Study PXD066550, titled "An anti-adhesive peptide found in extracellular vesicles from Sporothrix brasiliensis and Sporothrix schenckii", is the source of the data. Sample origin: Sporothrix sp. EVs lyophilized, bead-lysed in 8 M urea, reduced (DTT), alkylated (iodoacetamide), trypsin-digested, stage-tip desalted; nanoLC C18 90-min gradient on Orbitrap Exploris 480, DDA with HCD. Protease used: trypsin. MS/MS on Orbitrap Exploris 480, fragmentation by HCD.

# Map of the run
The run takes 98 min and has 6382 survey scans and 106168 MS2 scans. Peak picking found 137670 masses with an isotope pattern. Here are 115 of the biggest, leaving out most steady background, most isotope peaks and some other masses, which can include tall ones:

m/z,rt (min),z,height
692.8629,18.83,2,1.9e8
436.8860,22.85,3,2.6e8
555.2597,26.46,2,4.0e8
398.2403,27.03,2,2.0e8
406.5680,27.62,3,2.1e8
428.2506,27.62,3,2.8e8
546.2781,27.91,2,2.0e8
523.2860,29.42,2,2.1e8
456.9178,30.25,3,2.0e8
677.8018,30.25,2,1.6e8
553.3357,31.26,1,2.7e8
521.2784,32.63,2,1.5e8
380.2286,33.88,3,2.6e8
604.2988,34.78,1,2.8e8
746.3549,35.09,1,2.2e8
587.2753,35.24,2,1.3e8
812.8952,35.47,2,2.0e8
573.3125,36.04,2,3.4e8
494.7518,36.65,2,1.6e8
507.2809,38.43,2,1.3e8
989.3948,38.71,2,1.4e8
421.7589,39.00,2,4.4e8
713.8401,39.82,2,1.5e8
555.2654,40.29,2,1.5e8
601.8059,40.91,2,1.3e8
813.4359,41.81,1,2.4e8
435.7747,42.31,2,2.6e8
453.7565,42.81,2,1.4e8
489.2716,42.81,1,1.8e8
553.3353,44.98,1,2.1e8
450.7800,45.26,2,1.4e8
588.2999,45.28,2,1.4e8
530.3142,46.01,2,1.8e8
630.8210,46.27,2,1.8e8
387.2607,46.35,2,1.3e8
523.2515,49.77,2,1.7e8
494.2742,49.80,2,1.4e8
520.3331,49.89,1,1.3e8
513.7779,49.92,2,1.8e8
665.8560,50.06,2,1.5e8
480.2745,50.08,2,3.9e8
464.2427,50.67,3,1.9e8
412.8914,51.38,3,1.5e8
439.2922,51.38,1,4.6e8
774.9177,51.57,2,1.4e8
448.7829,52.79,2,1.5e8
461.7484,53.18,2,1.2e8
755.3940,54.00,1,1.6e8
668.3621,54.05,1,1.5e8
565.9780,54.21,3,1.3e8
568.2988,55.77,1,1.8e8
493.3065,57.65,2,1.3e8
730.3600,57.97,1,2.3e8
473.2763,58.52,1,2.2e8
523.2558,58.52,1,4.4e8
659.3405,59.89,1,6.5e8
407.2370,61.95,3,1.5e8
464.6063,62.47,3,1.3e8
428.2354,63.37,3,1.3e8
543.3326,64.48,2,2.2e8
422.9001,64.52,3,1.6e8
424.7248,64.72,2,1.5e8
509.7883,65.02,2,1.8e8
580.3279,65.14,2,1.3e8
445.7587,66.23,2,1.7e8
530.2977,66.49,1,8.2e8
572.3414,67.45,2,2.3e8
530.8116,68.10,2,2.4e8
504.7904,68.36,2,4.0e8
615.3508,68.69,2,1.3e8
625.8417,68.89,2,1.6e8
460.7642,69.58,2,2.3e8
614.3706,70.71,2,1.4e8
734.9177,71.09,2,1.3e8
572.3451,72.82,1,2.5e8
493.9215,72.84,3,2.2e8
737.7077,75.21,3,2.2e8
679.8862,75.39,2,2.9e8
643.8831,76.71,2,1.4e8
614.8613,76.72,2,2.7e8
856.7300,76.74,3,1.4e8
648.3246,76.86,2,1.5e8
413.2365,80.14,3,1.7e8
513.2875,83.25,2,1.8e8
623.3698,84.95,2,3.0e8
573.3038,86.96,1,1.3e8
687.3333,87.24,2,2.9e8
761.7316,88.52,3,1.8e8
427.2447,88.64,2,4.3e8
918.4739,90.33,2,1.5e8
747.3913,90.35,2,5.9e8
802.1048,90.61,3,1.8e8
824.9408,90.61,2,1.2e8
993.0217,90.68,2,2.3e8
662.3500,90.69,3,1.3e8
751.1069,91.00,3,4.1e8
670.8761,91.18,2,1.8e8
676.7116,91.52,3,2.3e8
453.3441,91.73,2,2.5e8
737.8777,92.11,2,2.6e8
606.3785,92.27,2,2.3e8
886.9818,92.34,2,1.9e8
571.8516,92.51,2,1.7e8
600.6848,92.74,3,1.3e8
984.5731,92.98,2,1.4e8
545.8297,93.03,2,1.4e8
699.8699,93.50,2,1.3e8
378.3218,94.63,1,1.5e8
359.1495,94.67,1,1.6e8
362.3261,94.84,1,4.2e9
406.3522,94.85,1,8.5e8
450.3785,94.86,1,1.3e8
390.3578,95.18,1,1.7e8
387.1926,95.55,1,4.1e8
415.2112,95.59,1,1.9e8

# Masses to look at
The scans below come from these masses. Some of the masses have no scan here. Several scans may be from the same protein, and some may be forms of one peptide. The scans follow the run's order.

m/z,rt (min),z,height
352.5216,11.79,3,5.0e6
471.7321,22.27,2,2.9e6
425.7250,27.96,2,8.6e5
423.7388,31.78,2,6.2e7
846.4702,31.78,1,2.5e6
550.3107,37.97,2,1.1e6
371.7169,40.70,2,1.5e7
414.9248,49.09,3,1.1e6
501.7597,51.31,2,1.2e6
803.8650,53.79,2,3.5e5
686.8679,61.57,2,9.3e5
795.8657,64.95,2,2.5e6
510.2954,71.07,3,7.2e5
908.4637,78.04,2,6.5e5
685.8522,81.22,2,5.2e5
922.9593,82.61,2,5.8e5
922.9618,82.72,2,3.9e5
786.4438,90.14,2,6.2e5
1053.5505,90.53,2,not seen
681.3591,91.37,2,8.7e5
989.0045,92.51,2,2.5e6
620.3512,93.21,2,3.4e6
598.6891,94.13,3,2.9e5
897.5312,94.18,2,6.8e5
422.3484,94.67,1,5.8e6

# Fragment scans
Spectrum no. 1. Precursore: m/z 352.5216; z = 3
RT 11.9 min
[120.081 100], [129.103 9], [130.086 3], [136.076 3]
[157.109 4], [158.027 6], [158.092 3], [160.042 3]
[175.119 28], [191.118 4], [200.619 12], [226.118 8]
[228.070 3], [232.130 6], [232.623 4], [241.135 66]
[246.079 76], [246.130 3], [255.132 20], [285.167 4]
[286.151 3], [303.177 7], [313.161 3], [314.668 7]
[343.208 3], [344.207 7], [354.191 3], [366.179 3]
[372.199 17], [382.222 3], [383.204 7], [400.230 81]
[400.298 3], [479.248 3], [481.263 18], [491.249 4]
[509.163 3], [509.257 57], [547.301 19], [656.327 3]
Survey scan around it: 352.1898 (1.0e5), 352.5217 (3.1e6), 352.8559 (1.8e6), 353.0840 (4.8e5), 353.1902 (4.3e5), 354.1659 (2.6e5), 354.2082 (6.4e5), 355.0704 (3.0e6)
Interpreted peaks:
175.119,y1 +R
303.177,y2 +Q
400.230,y3 +P
200.619,y3^2+
547.301,y4 +F
285.167,b2 +RQ
372.199,b3 +S
509.257,b4 +H
255.132,b4^2+
656.327,b5 +F
157.109,y1-H2O
158.092,y1-NH3
286.151,y2-NH3
382.222,y3-H2O
383.204,y3-NH3
354.191,b3-H2O
491.249,b4-H2O
246.130,b4-H2O^2+
344.207,a3
481.263,a4
226.118,internal PQ
120.081,imm(F)
Peptide: RQSHFPQR
Certainty: almost certain, 99%
Protein: 60S ribosomal protein L35, L29 (rpl35, A0ABP0BKD1, Sporothrix eucalyptigena)

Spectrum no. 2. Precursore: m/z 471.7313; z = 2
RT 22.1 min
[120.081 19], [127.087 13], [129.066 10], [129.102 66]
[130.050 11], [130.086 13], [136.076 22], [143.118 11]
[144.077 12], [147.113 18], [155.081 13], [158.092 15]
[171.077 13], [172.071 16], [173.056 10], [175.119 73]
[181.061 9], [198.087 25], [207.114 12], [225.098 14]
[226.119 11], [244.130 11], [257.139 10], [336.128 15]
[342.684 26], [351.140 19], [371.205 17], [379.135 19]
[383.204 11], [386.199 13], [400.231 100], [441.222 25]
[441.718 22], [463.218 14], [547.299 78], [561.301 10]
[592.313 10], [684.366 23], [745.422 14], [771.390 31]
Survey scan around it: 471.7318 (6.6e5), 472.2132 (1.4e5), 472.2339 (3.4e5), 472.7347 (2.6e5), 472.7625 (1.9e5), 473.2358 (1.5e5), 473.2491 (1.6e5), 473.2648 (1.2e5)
Relative to scan 1, the neutral mass is about 113.09 Da lighter. The peaks in common include that scan's y1, y3 and y4. Moved by the same mass: that scan's b2 to 172.071 (b1 here).
Interpreted peaks:
175.119,y1 +R
400.231,y3 +PQ
547.299,y4 +F
342.684,y5^2+ +H
771.390,y6 +S
386.199,y6^2+
172.071,b1 +[Carbamyl]-Q
158.092,y1-NH3
383.204,y3-NH3
379.135,b3-NH3
144.077,a1
463.218,precursor-NH3^2+
225.098,internal SH
226.119,internal PQ
120.081,imm(F)
Peptide: [Carbamyl]-QSHFPQR
Certainty: highly likely, 85%
Protein: 60S ribosomal protein L35, L29 (rpl35, A0ABP0BKD1, Sporothrix eucalyptigena)

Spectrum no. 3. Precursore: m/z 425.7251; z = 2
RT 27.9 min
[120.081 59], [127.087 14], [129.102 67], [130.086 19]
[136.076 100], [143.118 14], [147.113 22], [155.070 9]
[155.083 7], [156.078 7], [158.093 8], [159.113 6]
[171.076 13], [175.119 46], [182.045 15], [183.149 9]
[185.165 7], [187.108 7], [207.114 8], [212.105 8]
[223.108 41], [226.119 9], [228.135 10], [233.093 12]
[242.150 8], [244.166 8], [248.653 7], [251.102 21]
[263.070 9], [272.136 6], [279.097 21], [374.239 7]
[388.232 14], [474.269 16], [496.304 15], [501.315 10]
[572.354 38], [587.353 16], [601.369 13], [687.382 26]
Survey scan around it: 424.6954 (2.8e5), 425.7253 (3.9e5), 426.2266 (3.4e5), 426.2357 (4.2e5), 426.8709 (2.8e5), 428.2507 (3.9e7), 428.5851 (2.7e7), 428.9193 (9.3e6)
Interpreted peaks:
175.119,y1 +R
388.232,y3 +VN
501.315,y4 +L
572.354,y5 +A
687.382,y6 +D
279.097,b2 +YD
158.093,y1-NH3
272.136,y2-NH3
251.102,a2
136.076,imm(Y)
Peptide: YDALVNR
Certainty: almost certain, 99%
Protein: Malate dehydrogenase (SEUCBS140593_010082, A0ABP0D1M0, Sporothrix eucalyptigena)

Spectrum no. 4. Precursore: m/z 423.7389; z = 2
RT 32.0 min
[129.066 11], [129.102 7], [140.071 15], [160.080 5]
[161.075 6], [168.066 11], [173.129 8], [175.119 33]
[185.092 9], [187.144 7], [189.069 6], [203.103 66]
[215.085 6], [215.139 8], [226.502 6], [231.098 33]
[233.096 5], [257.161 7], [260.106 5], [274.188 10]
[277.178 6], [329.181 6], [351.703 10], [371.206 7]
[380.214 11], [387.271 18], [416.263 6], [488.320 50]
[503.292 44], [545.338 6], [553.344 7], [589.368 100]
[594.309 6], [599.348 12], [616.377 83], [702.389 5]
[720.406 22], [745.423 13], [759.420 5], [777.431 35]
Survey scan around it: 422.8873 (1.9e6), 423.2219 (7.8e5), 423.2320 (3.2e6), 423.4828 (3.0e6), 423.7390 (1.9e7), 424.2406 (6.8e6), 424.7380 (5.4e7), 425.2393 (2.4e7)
Interpreted peaks:
175.119,y1 +R
416.263,y3 +QL
503.292,y4 +S
616.377,y5 +L
745.423,y6 +E
231.098,b2 +TE
599.348,y5-NH3
203.103,a2
329.181,internal LSQ
Peptide: TELSQLR
Certainty: almost certain, 98%
Protein: 60S ribosomal protein L35, L29 (rpl35, A0ABP0BKD1, Sporothrix eucalyptigena)

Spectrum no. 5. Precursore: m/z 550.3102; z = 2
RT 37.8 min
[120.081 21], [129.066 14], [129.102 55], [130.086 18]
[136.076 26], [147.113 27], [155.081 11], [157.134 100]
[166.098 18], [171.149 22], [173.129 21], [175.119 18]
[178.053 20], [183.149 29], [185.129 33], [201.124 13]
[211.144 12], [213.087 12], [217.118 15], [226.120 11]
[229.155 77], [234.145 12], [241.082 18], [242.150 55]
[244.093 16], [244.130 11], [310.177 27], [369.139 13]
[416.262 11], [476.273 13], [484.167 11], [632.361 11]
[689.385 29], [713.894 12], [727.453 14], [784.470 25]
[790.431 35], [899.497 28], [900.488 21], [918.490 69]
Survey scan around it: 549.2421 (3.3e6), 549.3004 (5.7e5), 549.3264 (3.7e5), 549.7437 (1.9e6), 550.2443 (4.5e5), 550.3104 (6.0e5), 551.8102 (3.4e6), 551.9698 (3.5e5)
Interpreted peaks:
175.119,y1 +R
416.262,y4 +AVA
727.453,y7 +PTL
784.470,y8 +G
899.497,y9 +D
201.124,b2 +VT
173.129,a2
Peptide: VTDGPTLAVAR
Certainty: highly likely, 90%
Protein: Protein arg-6, mitochondrial (ARG6, A0ABP0BKN5, Sporothrix eucalyptigena)

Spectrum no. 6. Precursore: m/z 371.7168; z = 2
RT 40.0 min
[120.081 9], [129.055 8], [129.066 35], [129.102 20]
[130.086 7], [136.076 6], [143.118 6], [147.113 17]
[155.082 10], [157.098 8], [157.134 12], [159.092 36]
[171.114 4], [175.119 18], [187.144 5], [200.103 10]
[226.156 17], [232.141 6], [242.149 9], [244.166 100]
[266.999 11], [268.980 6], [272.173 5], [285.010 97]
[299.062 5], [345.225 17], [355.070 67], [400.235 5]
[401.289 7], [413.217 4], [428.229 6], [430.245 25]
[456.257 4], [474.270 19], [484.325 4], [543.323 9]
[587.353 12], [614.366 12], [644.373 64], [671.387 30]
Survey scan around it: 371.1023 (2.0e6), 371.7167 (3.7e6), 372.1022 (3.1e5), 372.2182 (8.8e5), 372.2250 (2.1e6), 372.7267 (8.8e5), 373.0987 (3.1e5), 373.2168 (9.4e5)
Interpreted peaks:
147.113,y1 +K
244.166,y2 +P
430.245,y3 +W
614.366,y5 +AL
671.387,y6 +G
129.066,b2 +AG
200.103,b3 +A
129.102,y1-H2O
130.086,y1-NH3
226.156,y2-H2O
413.217,y3-NH3
242.149,internal GAL
428.229,internal GALW
159.092,imm(W)
Peptide: AGALWPK
Certainty: almost certain, 99%
Protein: 60S ribosomal protein L35, L29 (rpl35, A0ABP0BKD1, Sporothrix eucalyptigena)

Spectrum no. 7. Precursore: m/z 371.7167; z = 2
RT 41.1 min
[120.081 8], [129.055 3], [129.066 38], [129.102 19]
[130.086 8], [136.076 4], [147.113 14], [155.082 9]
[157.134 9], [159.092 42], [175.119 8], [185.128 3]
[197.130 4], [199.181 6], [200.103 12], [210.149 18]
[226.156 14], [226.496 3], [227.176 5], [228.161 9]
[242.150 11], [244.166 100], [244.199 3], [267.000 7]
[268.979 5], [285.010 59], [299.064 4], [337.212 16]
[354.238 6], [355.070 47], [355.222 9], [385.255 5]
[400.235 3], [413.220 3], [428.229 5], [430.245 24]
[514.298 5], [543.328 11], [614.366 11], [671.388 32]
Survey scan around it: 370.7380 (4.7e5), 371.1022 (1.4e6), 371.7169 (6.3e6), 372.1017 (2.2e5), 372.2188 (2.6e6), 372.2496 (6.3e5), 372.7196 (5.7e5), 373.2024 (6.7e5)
The same precursor as scan 6. The peaks in common include that scan's b2, b3, y1, y2, y3, y5 and y6.
Interpreted peaks:
147.113,y1 +K
244.166,y2 +P
430.245,y3 +W
543.328,y4 +L
614.366,y5 +A
671.388,y6 +G
129.066,b2 +AG
200.103,b3 +A
129.102,y1-H2O
130.086,y1-NH3
226.156,y2-H2O
413.220,y3-NH3
157.134,internal AL-CO
185.128,internal AL
242.150,internal GAL
428.229,internal GALW
159.092,imm(W)
Peptide: AGALWPK
Certainty: almost certain, 99%
Protein: 60S ribosomal protein L35, L29 (rpl35, A0ABP0BKD1, Sporothrix eucalyptigena)

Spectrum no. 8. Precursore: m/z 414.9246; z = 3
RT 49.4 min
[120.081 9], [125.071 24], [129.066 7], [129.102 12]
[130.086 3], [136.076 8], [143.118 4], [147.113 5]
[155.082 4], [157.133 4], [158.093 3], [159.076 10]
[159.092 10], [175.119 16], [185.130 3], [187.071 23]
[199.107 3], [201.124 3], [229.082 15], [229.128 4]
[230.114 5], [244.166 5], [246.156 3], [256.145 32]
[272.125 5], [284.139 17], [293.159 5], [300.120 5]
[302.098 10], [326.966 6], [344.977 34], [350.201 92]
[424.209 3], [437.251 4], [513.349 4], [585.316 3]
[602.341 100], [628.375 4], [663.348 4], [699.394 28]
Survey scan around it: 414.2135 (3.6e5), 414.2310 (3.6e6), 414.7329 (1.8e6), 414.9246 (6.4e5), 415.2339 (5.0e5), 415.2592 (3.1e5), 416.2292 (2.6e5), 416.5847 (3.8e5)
Interpreted peaks:
147.113,y1 +K
244.166,y2 +P
513.349,y4 +LR
628.375,y5 +D
129.102,y1-H2O
130.086,y1-NH3
136.076,imm(Y)
Peptide: KYLPLDLRPK
Certainty: highly likely, 90%
Protein: a variant or close relative of 60S ribosomal protein L35, L29 (rpl35, A0ABP0BKD1, Sporothrix eucalyptigena)

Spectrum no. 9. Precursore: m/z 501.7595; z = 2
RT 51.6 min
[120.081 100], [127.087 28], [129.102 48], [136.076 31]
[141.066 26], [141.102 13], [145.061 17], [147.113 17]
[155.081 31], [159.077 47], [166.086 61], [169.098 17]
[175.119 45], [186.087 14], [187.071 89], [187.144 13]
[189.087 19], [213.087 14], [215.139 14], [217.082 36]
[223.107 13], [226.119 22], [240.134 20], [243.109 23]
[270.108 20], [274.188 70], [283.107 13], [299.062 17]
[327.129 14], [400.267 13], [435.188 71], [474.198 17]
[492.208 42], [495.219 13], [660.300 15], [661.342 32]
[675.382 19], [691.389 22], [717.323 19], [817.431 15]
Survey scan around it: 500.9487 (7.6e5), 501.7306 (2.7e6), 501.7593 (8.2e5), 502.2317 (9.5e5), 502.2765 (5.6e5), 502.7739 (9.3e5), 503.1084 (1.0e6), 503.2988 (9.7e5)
Interpreted peaks:
175.119,y1 +R
661.342,y5
817.431,y7 +GV
186.087,b2 +[Carbamyl]-AA
243.109,b3 +G
120.081,imm(F)
Peptide: [Carbamyl]-AAGVFNPQR
Certainty: less likely, 35%
Protein: Malate dehydrogenase (SEUCBS140593_010082, A0ABP0D1M0, Sporothrix eucalyptigena), if the peptide is right

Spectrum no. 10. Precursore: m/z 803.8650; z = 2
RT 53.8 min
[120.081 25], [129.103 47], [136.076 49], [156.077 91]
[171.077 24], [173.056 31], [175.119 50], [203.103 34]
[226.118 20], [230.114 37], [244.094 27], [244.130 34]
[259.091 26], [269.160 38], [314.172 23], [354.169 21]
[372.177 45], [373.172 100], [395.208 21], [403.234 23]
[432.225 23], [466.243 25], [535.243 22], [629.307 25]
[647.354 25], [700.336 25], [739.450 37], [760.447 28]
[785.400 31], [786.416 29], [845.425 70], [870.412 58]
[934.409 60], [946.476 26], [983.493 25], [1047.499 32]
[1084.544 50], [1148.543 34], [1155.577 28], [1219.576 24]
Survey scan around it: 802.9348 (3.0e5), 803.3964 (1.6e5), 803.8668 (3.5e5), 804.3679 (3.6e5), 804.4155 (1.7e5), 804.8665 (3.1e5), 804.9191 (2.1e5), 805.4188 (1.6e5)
Interpreted peaks:
175.119,y1 +R
395.208,y3 +GY
466.243,y4 +A
629.307,y5 +Y
700.336,y6 +A
934.409,y8 +SM[Oxidation]
1047.499,y9 +L
1148.543,y10 +T
1219.576,y11 +A
173.056,b2 +DG
244.094,b3 +A
870.412,y8-CH4SO
983.493,y9-CH4SO
1084.544,y10-CH4SO
1155.577,y11-CH4SO
136.076,imm(Y)
Peptide: DGAGSATLSM[Oxidation]AYAGYR
Certainty: almost certain, 99%
Protein: Malate dehydrogenase (SEUCBS140593_010082, A0ABP0D1M0, Sporothrix eucalyptigena)

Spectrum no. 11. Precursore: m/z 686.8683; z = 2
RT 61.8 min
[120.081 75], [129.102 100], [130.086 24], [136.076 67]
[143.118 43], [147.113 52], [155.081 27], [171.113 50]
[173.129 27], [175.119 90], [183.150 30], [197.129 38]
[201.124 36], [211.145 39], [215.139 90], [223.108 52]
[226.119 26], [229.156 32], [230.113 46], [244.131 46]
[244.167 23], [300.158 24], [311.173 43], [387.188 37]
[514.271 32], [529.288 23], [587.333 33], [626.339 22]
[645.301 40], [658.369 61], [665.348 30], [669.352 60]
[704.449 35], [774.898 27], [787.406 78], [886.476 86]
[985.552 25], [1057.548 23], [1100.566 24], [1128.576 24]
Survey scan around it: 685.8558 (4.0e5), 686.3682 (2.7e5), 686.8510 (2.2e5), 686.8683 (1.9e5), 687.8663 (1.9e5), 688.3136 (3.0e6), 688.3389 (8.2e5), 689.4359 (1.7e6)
Interpreted peaks:
175.119,y1 +R
587.333,y5
658.369,y6 +A
787.406,y7 +E
886.476,y8 +V
985.552,y9 +V
1100.566,y10 +D
171.113,b2 +VA
387.188,b4 +TD
143.118,a2
244.167,a3
300.158,internal VEA
Peptide: VATDVVEAAINNR isolated at M+1
Certainty: almost certain, 99%
Protein: Protein arg-6, mitochondrial (ARG6, A0ABP0BKN5, Sporothrix eucalyptigena)

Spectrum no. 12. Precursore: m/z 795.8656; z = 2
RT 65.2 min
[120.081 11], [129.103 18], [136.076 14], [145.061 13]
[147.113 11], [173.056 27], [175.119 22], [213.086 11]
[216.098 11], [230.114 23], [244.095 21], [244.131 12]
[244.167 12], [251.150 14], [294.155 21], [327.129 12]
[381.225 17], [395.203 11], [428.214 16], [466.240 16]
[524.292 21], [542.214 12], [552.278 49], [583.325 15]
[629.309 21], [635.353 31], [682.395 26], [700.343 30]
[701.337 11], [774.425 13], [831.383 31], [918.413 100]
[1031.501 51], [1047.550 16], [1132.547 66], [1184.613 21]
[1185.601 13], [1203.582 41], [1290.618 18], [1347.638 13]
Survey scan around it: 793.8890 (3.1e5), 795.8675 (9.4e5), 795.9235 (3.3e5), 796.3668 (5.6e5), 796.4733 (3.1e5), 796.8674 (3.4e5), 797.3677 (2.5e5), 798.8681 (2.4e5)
Against scan 10, this peptide measures about 16.00 Da lighter. Recurring here: that scan's b2, b3, y1, y3, y4, y5 and y6. Shifted by that mass: that scan's y8 to 918.413, y9 to 1031.501, y10 to 1132.547, y11 to 1203.582.
Interpreted peaks:
175.119,y1 +R
395.203,y3 +GY
466.240,y4 +A
629.309,y5 +Y
700.343,y6 +A
831.383,y7 +M
918.413,y8 +S
1031.501,y9 +L
1132.547,y10 +T
1203.582,y11 +A
1290.618,y12 +S
1347.638,y13 +G
173.056,b2 +DG
244.095,b3 +A
145.061,a2
216.098,a3
136.076,imm(Y)
Peptide: DGAGSATLSMAYAGYR
Certainty: almost certain, 99%
Protein: Malate dehydrogenase (SEUCBS140593_010082, A0ABP0D1M0, Sporothrix eucalyptigena)

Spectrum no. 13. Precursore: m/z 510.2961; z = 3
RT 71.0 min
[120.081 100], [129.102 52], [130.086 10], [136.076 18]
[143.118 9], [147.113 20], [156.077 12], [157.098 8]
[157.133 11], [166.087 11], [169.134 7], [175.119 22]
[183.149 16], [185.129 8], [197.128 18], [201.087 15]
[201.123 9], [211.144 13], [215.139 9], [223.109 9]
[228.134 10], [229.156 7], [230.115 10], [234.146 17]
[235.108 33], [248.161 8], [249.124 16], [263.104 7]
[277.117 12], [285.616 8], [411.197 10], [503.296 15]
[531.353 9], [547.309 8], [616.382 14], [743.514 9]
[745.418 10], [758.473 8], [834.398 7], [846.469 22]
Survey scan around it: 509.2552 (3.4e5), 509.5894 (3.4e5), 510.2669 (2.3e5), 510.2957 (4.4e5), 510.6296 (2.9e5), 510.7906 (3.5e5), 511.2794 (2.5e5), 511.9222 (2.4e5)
Relative to scan 4, the neutral mass is about 682.40 Da heavier. Shared peaks include that scan's y1, y4, y5 and y6.
Interpreted peaks:
175.119,y1 +R
503.296,y4 +SQL
616.382,y5 +L
745.418,y6 +E
846.469,y7 +T
Peptide: QLAELKTELSQLR
Certainty: highly likely, 90%
Protein: 60S ribosomal protein L35, L29 (rpl35, A0ABP0BKD1, Sporothrix eucalyptigena)

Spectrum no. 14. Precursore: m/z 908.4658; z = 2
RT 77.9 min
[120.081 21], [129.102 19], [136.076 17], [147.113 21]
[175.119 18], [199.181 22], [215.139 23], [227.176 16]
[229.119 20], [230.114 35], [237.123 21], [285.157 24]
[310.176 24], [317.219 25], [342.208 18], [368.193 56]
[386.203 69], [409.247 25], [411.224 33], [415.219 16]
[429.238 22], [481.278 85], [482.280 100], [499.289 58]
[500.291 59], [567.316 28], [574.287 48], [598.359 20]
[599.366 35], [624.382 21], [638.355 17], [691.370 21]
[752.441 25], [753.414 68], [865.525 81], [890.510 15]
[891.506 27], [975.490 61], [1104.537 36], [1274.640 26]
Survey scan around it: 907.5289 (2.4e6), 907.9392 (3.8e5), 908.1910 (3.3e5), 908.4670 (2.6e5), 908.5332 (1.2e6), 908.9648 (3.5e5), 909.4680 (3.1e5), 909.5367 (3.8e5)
Interpreted peaks:
175.119,y1 +R
975.490,y8
1104.537,y9 +E
1274.640,y11 +GI
227.176,b2 +LL
199.181,a2
120.081,imm(F)
Peptide: LLEDAGIEPQFEEGIR
Certainty: highly likely, 90%
Protein: Protein arg-6, mitochondrial (ARG6, A0ABP0BKN5, Sporothrix eucalyptigena)

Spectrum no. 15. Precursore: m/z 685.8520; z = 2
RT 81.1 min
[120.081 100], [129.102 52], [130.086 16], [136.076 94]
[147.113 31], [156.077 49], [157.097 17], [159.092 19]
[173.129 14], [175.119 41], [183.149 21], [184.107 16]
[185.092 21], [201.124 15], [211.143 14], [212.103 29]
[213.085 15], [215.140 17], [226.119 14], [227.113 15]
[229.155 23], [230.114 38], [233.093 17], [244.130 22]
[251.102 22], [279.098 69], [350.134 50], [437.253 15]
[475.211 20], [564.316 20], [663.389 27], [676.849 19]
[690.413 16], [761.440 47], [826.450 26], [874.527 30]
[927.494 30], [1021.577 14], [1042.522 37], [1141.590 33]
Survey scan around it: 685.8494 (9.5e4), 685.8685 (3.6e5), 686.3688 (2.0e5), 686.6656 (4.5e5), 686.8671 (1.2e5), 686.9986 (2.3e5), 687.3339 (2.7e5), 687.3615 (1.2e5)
Interpreted peaks:
175.119,y1 +R
564.316,y4 +EFL
663.389,y5 +V
826.450,y6 +Y
927.494,y7 +T
1042.522,y8 +D
1141.590,y9 +V
230.114,b2 +QT
212.103,b2-H2O
213.085,b2-NH3
676.849,precursor-H2O^2+
173.129,internal TV-CO
201.124,internal TV
120.081,imm(F)
136.076,imm(Y)
Peptide: QTVDTYVEFLR
Certainty: almost certain, 99%
Protein: Protein arg-6, mitochondrial (ARG6, A0ABP0BKN5, Sporothrix eucalyptigena)

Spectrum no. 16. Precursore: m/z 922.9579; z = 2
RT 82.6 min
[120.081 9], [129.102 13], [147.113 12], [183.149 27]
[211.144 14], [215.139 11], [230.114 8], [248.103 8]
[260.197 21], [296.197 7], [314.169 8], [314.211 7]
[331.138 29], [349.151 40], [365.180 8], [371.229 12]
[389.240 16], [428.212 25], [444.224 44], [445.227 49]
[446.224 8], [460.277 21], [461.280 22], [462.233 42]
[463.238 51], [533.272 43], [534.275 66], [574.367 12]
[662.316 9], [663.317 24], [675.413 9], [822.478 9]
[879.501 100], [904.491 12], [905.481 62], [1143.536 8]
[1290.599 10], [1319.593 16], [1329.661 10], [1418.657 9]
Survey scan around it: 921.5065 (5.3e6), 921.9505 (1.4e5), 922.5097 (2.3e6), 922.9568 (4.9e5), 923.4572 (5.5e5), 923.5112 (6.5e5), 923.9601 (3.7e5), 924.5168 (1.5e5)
Interpreted peaks:
147.113,y1 +K
1143.536,y9
1290.599,y10 +F
211.144,b2 +PI
129.102,y1-H2O
183.149,a2
120.081,imm(F)
Peptide: PITSGVFYADYLNQEK
Certainty: more likely than not, 70%
Protein: Protein arg-6, mitochondrial (ARG6, A0ABP0BKN5, Sporothrix eucalyptigena), if the peptide is right

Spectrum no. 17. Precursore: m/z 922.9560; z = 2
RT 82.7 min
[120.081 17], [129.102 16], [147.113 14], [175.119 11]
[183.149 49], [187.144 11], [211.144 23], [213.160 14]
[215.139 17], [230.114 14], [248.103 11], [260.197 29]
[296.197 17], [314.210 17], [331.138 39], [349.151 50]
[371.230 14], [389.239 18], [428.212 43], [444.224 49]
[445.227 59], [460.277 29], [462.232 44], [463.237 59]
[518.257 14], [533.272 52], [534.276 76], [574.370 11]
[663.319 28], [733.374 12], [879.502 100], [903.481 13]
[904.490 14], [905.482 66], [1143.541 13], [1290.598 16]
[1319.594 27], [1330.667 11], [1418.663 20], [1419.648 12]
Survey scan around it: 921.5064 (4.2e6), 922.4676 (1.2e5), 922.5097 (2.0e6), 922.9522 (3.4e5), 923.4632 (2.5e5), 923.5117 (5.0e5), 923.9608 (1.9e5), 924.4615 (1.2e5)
Interpreted peaks:
147.113,y1 +K
518.257,y4 +NQE
1143.541,y9
1290.598,y10 +F
211.144,b2 +PI
129.102,y1-H2O
183.149,a2
120.081,imm(F)
Peptide: PITSGVFYADYLNQEK
Certainty: more likely than not, 80%
Protein: Protein arg-6, mitochondrial (ARG6, A0ABP0BKN5, Sporothrix eucalyptigena), if the peptide is right

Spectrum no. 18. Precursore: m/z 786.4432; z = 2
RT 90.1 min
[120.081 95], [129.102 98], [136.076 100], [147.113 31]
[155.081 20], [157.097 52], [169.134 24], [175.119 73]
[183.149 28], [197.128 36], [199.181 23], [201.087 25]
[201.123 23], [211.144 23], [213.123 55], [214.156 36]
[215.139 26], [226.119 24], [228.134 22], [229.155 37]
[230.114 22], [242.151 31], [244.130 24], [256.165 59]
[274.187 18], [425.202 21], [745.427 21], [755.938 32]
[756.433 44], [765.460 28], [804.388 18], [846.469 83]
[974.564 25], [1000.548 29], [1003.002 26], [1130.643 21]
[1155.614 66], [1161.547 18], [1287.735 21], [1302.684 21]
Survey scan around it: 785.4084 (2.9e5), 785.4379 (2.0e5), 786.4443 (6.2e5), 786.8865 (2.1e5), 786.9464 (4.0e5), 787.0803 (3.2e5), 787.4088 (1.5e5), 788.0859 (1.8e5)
Interpreted peaks:
175.119,y1 +R
745.427,y6
846.469,y7 +T
974.564,y8 +K
1287.735,y11 +AEL
Peptide: [Carbamyl]-QLAELKTELSQLR
Certainty: less likely, 20%
Runners-up: QLAELK[Carbamyl]TELSQLR [less likely, 10%]
The doubt is over which residue is modified.
Protein: 60S ribosomal protein L35, L29 (rpl35, A0ABP0BKD1, Sporothrix eucalyptigena), if the peptide is right

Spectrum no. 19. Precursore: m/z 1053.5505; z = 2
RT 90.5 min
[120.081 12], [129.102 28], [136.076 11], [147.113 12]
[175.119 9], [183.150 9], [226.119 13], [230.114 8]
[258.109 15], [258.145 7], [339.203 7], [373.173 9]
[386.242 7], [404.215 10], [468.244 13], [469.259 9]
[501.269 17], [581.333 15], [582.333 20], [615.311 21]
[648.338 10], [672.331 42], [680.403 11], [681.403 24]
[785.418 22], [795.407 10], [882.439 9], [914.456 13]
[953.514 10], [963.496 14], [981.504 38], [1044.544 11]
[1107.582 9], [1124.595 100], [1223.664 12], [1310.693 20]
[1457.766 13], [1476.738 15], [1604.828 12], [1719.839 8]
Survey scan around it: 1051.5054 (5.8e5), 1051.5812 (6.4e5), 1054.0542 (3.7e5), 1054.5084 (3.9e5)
Interpreted peaks:
147.113,y1 +K
404.215,y4 +GAE
615.311,y6 +PN
672.331,y7 +G
785.418,y8 +L
914.456,y9 +E
1124.595,y11 +PI
1223.664,y12 +V
1310.693,y13 +S
1457.766,y14 +F
1604.828,y15 +F
1719.839,y16 +D
386.242,b4
501.269,b5 +D
648.338,b6 +F
795.407,b7 +F
882.439,b8 +S
981.504,b9 +V
129.102,y1-H2O
258.145,y2-H2O
1107.582,y11-NH3
963.496,b9-H2O
953.514,a9
1044.544,precursor-NH3^2+
258.109,internal GAE
373.173,internal TGVD
120.081,imm(F)
Peptide: KTGVDFFSVPIELGPNGAEK isolated at M+1
Certainty: almost certain, 99%
Protein: Malate dehydrogenase (SEUCBS140593_010082, A0ABP0D1M0, Sporothrix eucalyptigena)

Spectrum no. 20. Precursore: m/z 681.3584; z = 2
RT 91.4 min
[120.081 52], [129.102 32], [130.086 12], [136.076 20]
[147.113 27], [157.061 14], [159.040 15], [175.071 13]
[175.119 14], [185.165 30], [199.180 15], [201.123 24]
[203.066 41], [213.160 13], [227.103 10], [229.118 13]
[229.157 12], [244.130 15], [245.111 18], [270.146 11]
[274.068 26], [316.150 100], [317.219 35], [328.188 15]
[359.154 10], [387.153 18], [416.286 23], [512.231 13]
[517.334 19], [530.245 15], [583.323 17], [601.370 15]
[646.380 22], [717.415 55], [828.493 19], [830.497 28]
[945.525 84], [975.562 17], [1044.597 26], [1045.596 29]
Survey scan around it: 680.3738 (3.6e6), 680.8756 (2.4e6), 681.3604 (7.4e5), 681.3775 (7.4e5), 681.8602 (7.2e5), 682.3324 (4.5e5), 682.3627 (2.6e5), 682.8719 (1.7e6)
Interpreted peaks:
147.113,y1 +K
416.286,y4 +GIV
601.370,y6 +NA
828.493,y8 +NI
975.562,y9 +F
159.040,b1 +[Carbamyl]-D
274.068,b2 +D
387.153,b3 +L
129.102,y1-H2O
130.086,y1-NH3
229.157,y2-NH3
359.154,a3
120.081,imm(F)
Peptide: [Carbamyl]-DDLFNINAGIVK
Certainty: highly likely, 85%
Protein: Malate dehydrogenase (SEUCBS140593_010082, A0ABP0D1M0, Sporothrix eucalyptigena)

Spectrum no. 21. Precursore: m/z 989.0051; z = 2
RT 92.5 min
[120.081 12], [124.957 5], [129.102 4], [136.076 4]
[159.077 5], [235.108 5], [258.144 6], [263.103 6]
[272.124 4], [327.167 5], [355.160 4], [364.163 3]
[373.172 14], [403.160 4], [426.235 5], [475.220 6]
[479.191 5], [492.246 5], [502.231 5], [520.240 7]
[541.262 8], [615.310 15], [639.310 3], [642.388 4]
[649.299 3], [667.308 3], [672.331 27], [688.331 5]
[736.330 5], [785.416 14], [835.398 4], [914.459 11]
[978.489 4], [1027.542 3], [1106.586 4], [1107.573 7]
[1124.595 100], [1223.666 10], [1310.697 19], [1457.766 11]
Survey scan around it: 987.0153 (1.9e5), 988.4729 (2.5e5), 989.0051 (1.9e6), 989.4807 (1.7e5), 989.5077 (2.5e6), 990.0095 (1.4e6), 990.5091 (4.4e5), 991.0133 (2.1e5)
Interpreted peaks:
615.310,y6
672.331,y7 +G
785.416,y8 +L
914.459,y9 +E
1027.542,y10 +I
1124.595,y11 +P
1223.666,y12 +V
1310.697,y13 +S
1457.766,y14 +F
159.077,b2 +TG
258.144,b3 +V
373.172,b4 +D
520.240,b5 +F
667.308,b6 +F
129.102,y1-H2O
1106.586,y11-H2O
1107.573,y11-NH3
355.160,b4-H2O
502.231,b5-H2O
649.299,b6-H2O
736.330,b7-H2O
835.398,b8-H2O
492.246,a5
639.310,a6
235.108,internal FS
263.103,internal DF
272.124,internal GVD
120.081,imm(F)
Peptide: TGVDFFSVPIELGPNGAEK
Certainty: almost certain, 99%
Protein: Malate dehydrogenase (SEUCBS140593_010082, A0ABP0D1M0, Sporothrix eucalyptigena)

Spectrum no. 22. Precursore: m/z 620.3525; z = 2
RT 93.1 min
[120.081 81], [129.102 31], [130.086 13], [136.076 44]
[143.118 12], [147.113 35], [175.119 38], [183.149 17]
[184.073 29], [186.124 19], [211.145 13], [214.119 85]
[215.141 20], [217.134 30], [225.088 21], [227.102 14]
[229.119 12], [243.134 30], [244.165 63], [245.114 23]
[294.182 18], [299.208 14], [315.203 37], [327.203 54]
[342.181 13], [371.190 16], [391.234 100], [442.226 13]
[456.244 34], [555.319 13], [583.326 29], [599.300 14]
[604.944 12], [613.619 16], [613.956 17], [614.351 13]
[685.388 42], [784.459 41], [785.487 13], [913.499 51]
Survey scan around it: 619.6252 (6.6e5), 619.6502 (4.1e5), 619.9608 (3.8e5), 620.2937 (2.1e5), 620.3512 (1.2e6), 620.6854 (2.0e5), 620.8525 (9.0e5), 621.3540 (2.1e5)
Interpreted peaks:
147.113,y1 +K
244.165,y2 +P
315.203,y3 +A
614.351,y6 +AEV
685.388,y7 +A
784.459,y8 +V
913.499,y9 +E
214.119,b2 +[Carbamyl]-GL
327.203,b3 +I
456.244,b4 +E
555.319,b5 +V
129.102,y1-H2O
130.086,y1-NH3
186.124,a2
299.208,a3
229.119,internal EV
243.134,internal IE
371.190,internal EVAA
Peptide: [Carbamyl]-GLIEVAAEVAPK
Certainty: highly likely, 85%
Protein: Malate dehydrogenase (SEUCBS140593_010082, A0ABP0D1M0, Sporothrix eucalyptigena)

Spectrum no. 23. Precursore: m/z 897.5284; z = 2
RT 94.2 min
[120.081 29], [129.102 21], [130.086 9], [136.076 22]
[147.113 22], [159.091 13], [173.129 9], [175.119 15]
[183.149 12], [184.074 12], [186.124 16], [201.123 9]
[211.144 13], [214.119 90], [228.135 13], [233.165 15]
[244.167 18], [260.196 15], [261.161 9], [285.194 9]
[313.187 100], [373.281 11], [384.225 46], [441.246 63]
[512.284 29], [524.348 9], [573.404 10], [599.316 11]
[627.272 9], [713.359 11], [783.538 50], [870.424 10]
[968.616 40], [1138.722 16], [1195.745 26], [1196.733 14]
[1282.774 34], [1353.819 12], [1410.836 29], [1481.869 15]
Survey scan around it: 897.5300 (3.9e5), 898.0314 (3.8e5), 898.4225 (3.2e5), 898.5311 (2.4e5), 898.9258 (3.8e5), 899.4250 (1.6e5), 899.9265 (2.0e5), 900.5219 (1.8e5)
Interpreted peaks:
147.113,y1 +K
260.196,y2 +L
373.281,y3 +L
573.404,y5 +SL
783.538,y7 +PL
968.616,y9 +GQ
1138.722,y11 +GI
1195.745,y12 +G
1282.774,y13 +S
1353.819,y14 +A
1410.836,y15 +G
1481.869,y16 +A
214.119,b2 +[Carbamyl]-AV
313.187,b3 +V
384.225,b4 +A
441.246,b5 +G
512.284,b6 +A
599.316,b7 +S
713.359,b9 +GG
129.102,y1-H2O
130.086,y1-NH3
186.124,a2
285.194,a3
173.129,internal LS-CO
183.149,internal PL-CO
201.123,internal LS
211.144,internal PL
228.135,internal VAG
524.348,internal PLSLL
Peptide: [Carbamyl]-AVVAGASGGIGQPLSLLLK
Certainty: highly likely, 90%
Protein: Malate dehydrogenase (SEUCBS140593_010082, A0ABP0D1M0, Sporothrix eucalyptigena)

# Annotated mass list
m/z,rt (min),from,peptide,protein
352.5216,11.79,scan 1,RQSHFPQR,rpl35
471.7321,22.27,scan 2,[Carbamyl]-QSHFPQR,rpl35
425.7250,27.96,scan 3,YDALVNR,Malate dehydrogenase (A0ABP0D1M0)
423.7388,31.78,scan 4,TELSQLR,rpl35
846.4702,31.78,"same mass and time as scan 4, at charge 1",TELSQLR,rpl35
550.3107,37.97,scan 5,VTDGPTLAVAR,ARG6
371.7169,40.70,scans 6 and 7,AGALWPK,rpl35
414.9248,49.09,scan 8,KYLPLDLRPK,a variant or close relative of rpl35
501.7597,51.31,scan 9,[Carbamyl]-AAGVFNPQR (only a guess),"Malate dehydrogenase (A0ABP0D1M0), if the peptide is right"
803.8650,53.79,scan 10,DGAGSATLSM[Oxidation]AYAGYR,Malate dehydrogenase (A0ABP0D1M0)
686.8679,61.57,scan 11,VATDVVEAAINNR isolated at M+1,ARG6
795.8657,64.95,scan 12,DGAGSATLSMAYAGYR,Malate dehydrogenase (A0ABP0D1M0)
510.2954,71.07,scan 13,QLAELKTELSQLR,rpl35
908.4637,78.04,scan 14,LLEDAGIEPQFEEGIR,ARG6
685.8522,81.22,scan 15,QTVDTYVEFLR,ARG6
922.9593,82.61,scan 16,PITSGVFYADYLNQEK (uncertain),"ARG6, if the peptide is right"
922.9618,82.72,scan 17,PITSGVFYADYLNQEK (uncertain),"ARG6, if the peptide is right"
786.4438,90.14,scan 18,[Carbamyl]-QLAELKTELSQLR (only a guess),"rpl35, if the peptide is right"
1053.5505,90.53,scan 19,KTGVDFFSVPIELGPNGAEK isolated at M+1,Malate dehydrogenase (A0ABP0D1M0)
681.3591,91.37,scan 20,[Carbamyl]-DDLFNINAGIVK,Malate dehydrogenase (A0ABP0D1M0)
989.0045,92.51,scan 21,TGVDFFSVPIELGPNGAEK,Malate dehydrogenase (A0ABP0D1M0)
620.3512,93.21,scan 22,[Carbamyl]-GLIEVAAEVAPK,Malate dehydrogenase (A0ABP0D1M0)
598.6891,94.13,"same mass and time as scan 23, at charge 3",[Carbamyl]-AVVAGASGGIGQPLSLLLK,Malate dehydrogenase (A0ABP0D1M0)
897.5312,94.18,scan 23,[Carbamyl]-AVVAGASGGIGQPLSLLLK,Malate dehydrogenase (A0ABP0D1M0)
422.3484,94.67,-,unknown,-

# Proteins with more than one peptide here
- Scans 1, 2, 4, 6, 7, 8 and 13: 6 peptides of 60S ribosomal protein L35, L29 (rpl35, A0ABP0BKD1, Sporothrix eucalyptigena) or of its close relatives. Scan 18 may belong here too.
- Scans 3, 10, 12, 19, 20, 21, 22 and 23: 7 peptides of Malate dehydrogenase (SEUCBS140593_010082, A0ABP0D1M0, Sporothrix eucalyptigena). These scans cover residues 4-22, 89-112, 202-208, 221-236 and 271-290 of its 331 residues. Scan 9 may belong here too.
- Scans 5, 11, 14 and 15: 4 peptides of Protein arg-6, mitochondrial (ARG6, A0ABP0BKN5, Sporothrix eucalyptigena). These scans cover residues 146-172, 220-232 and 386-396 of its 938 residues. Scans 16 and 17 may belong here too.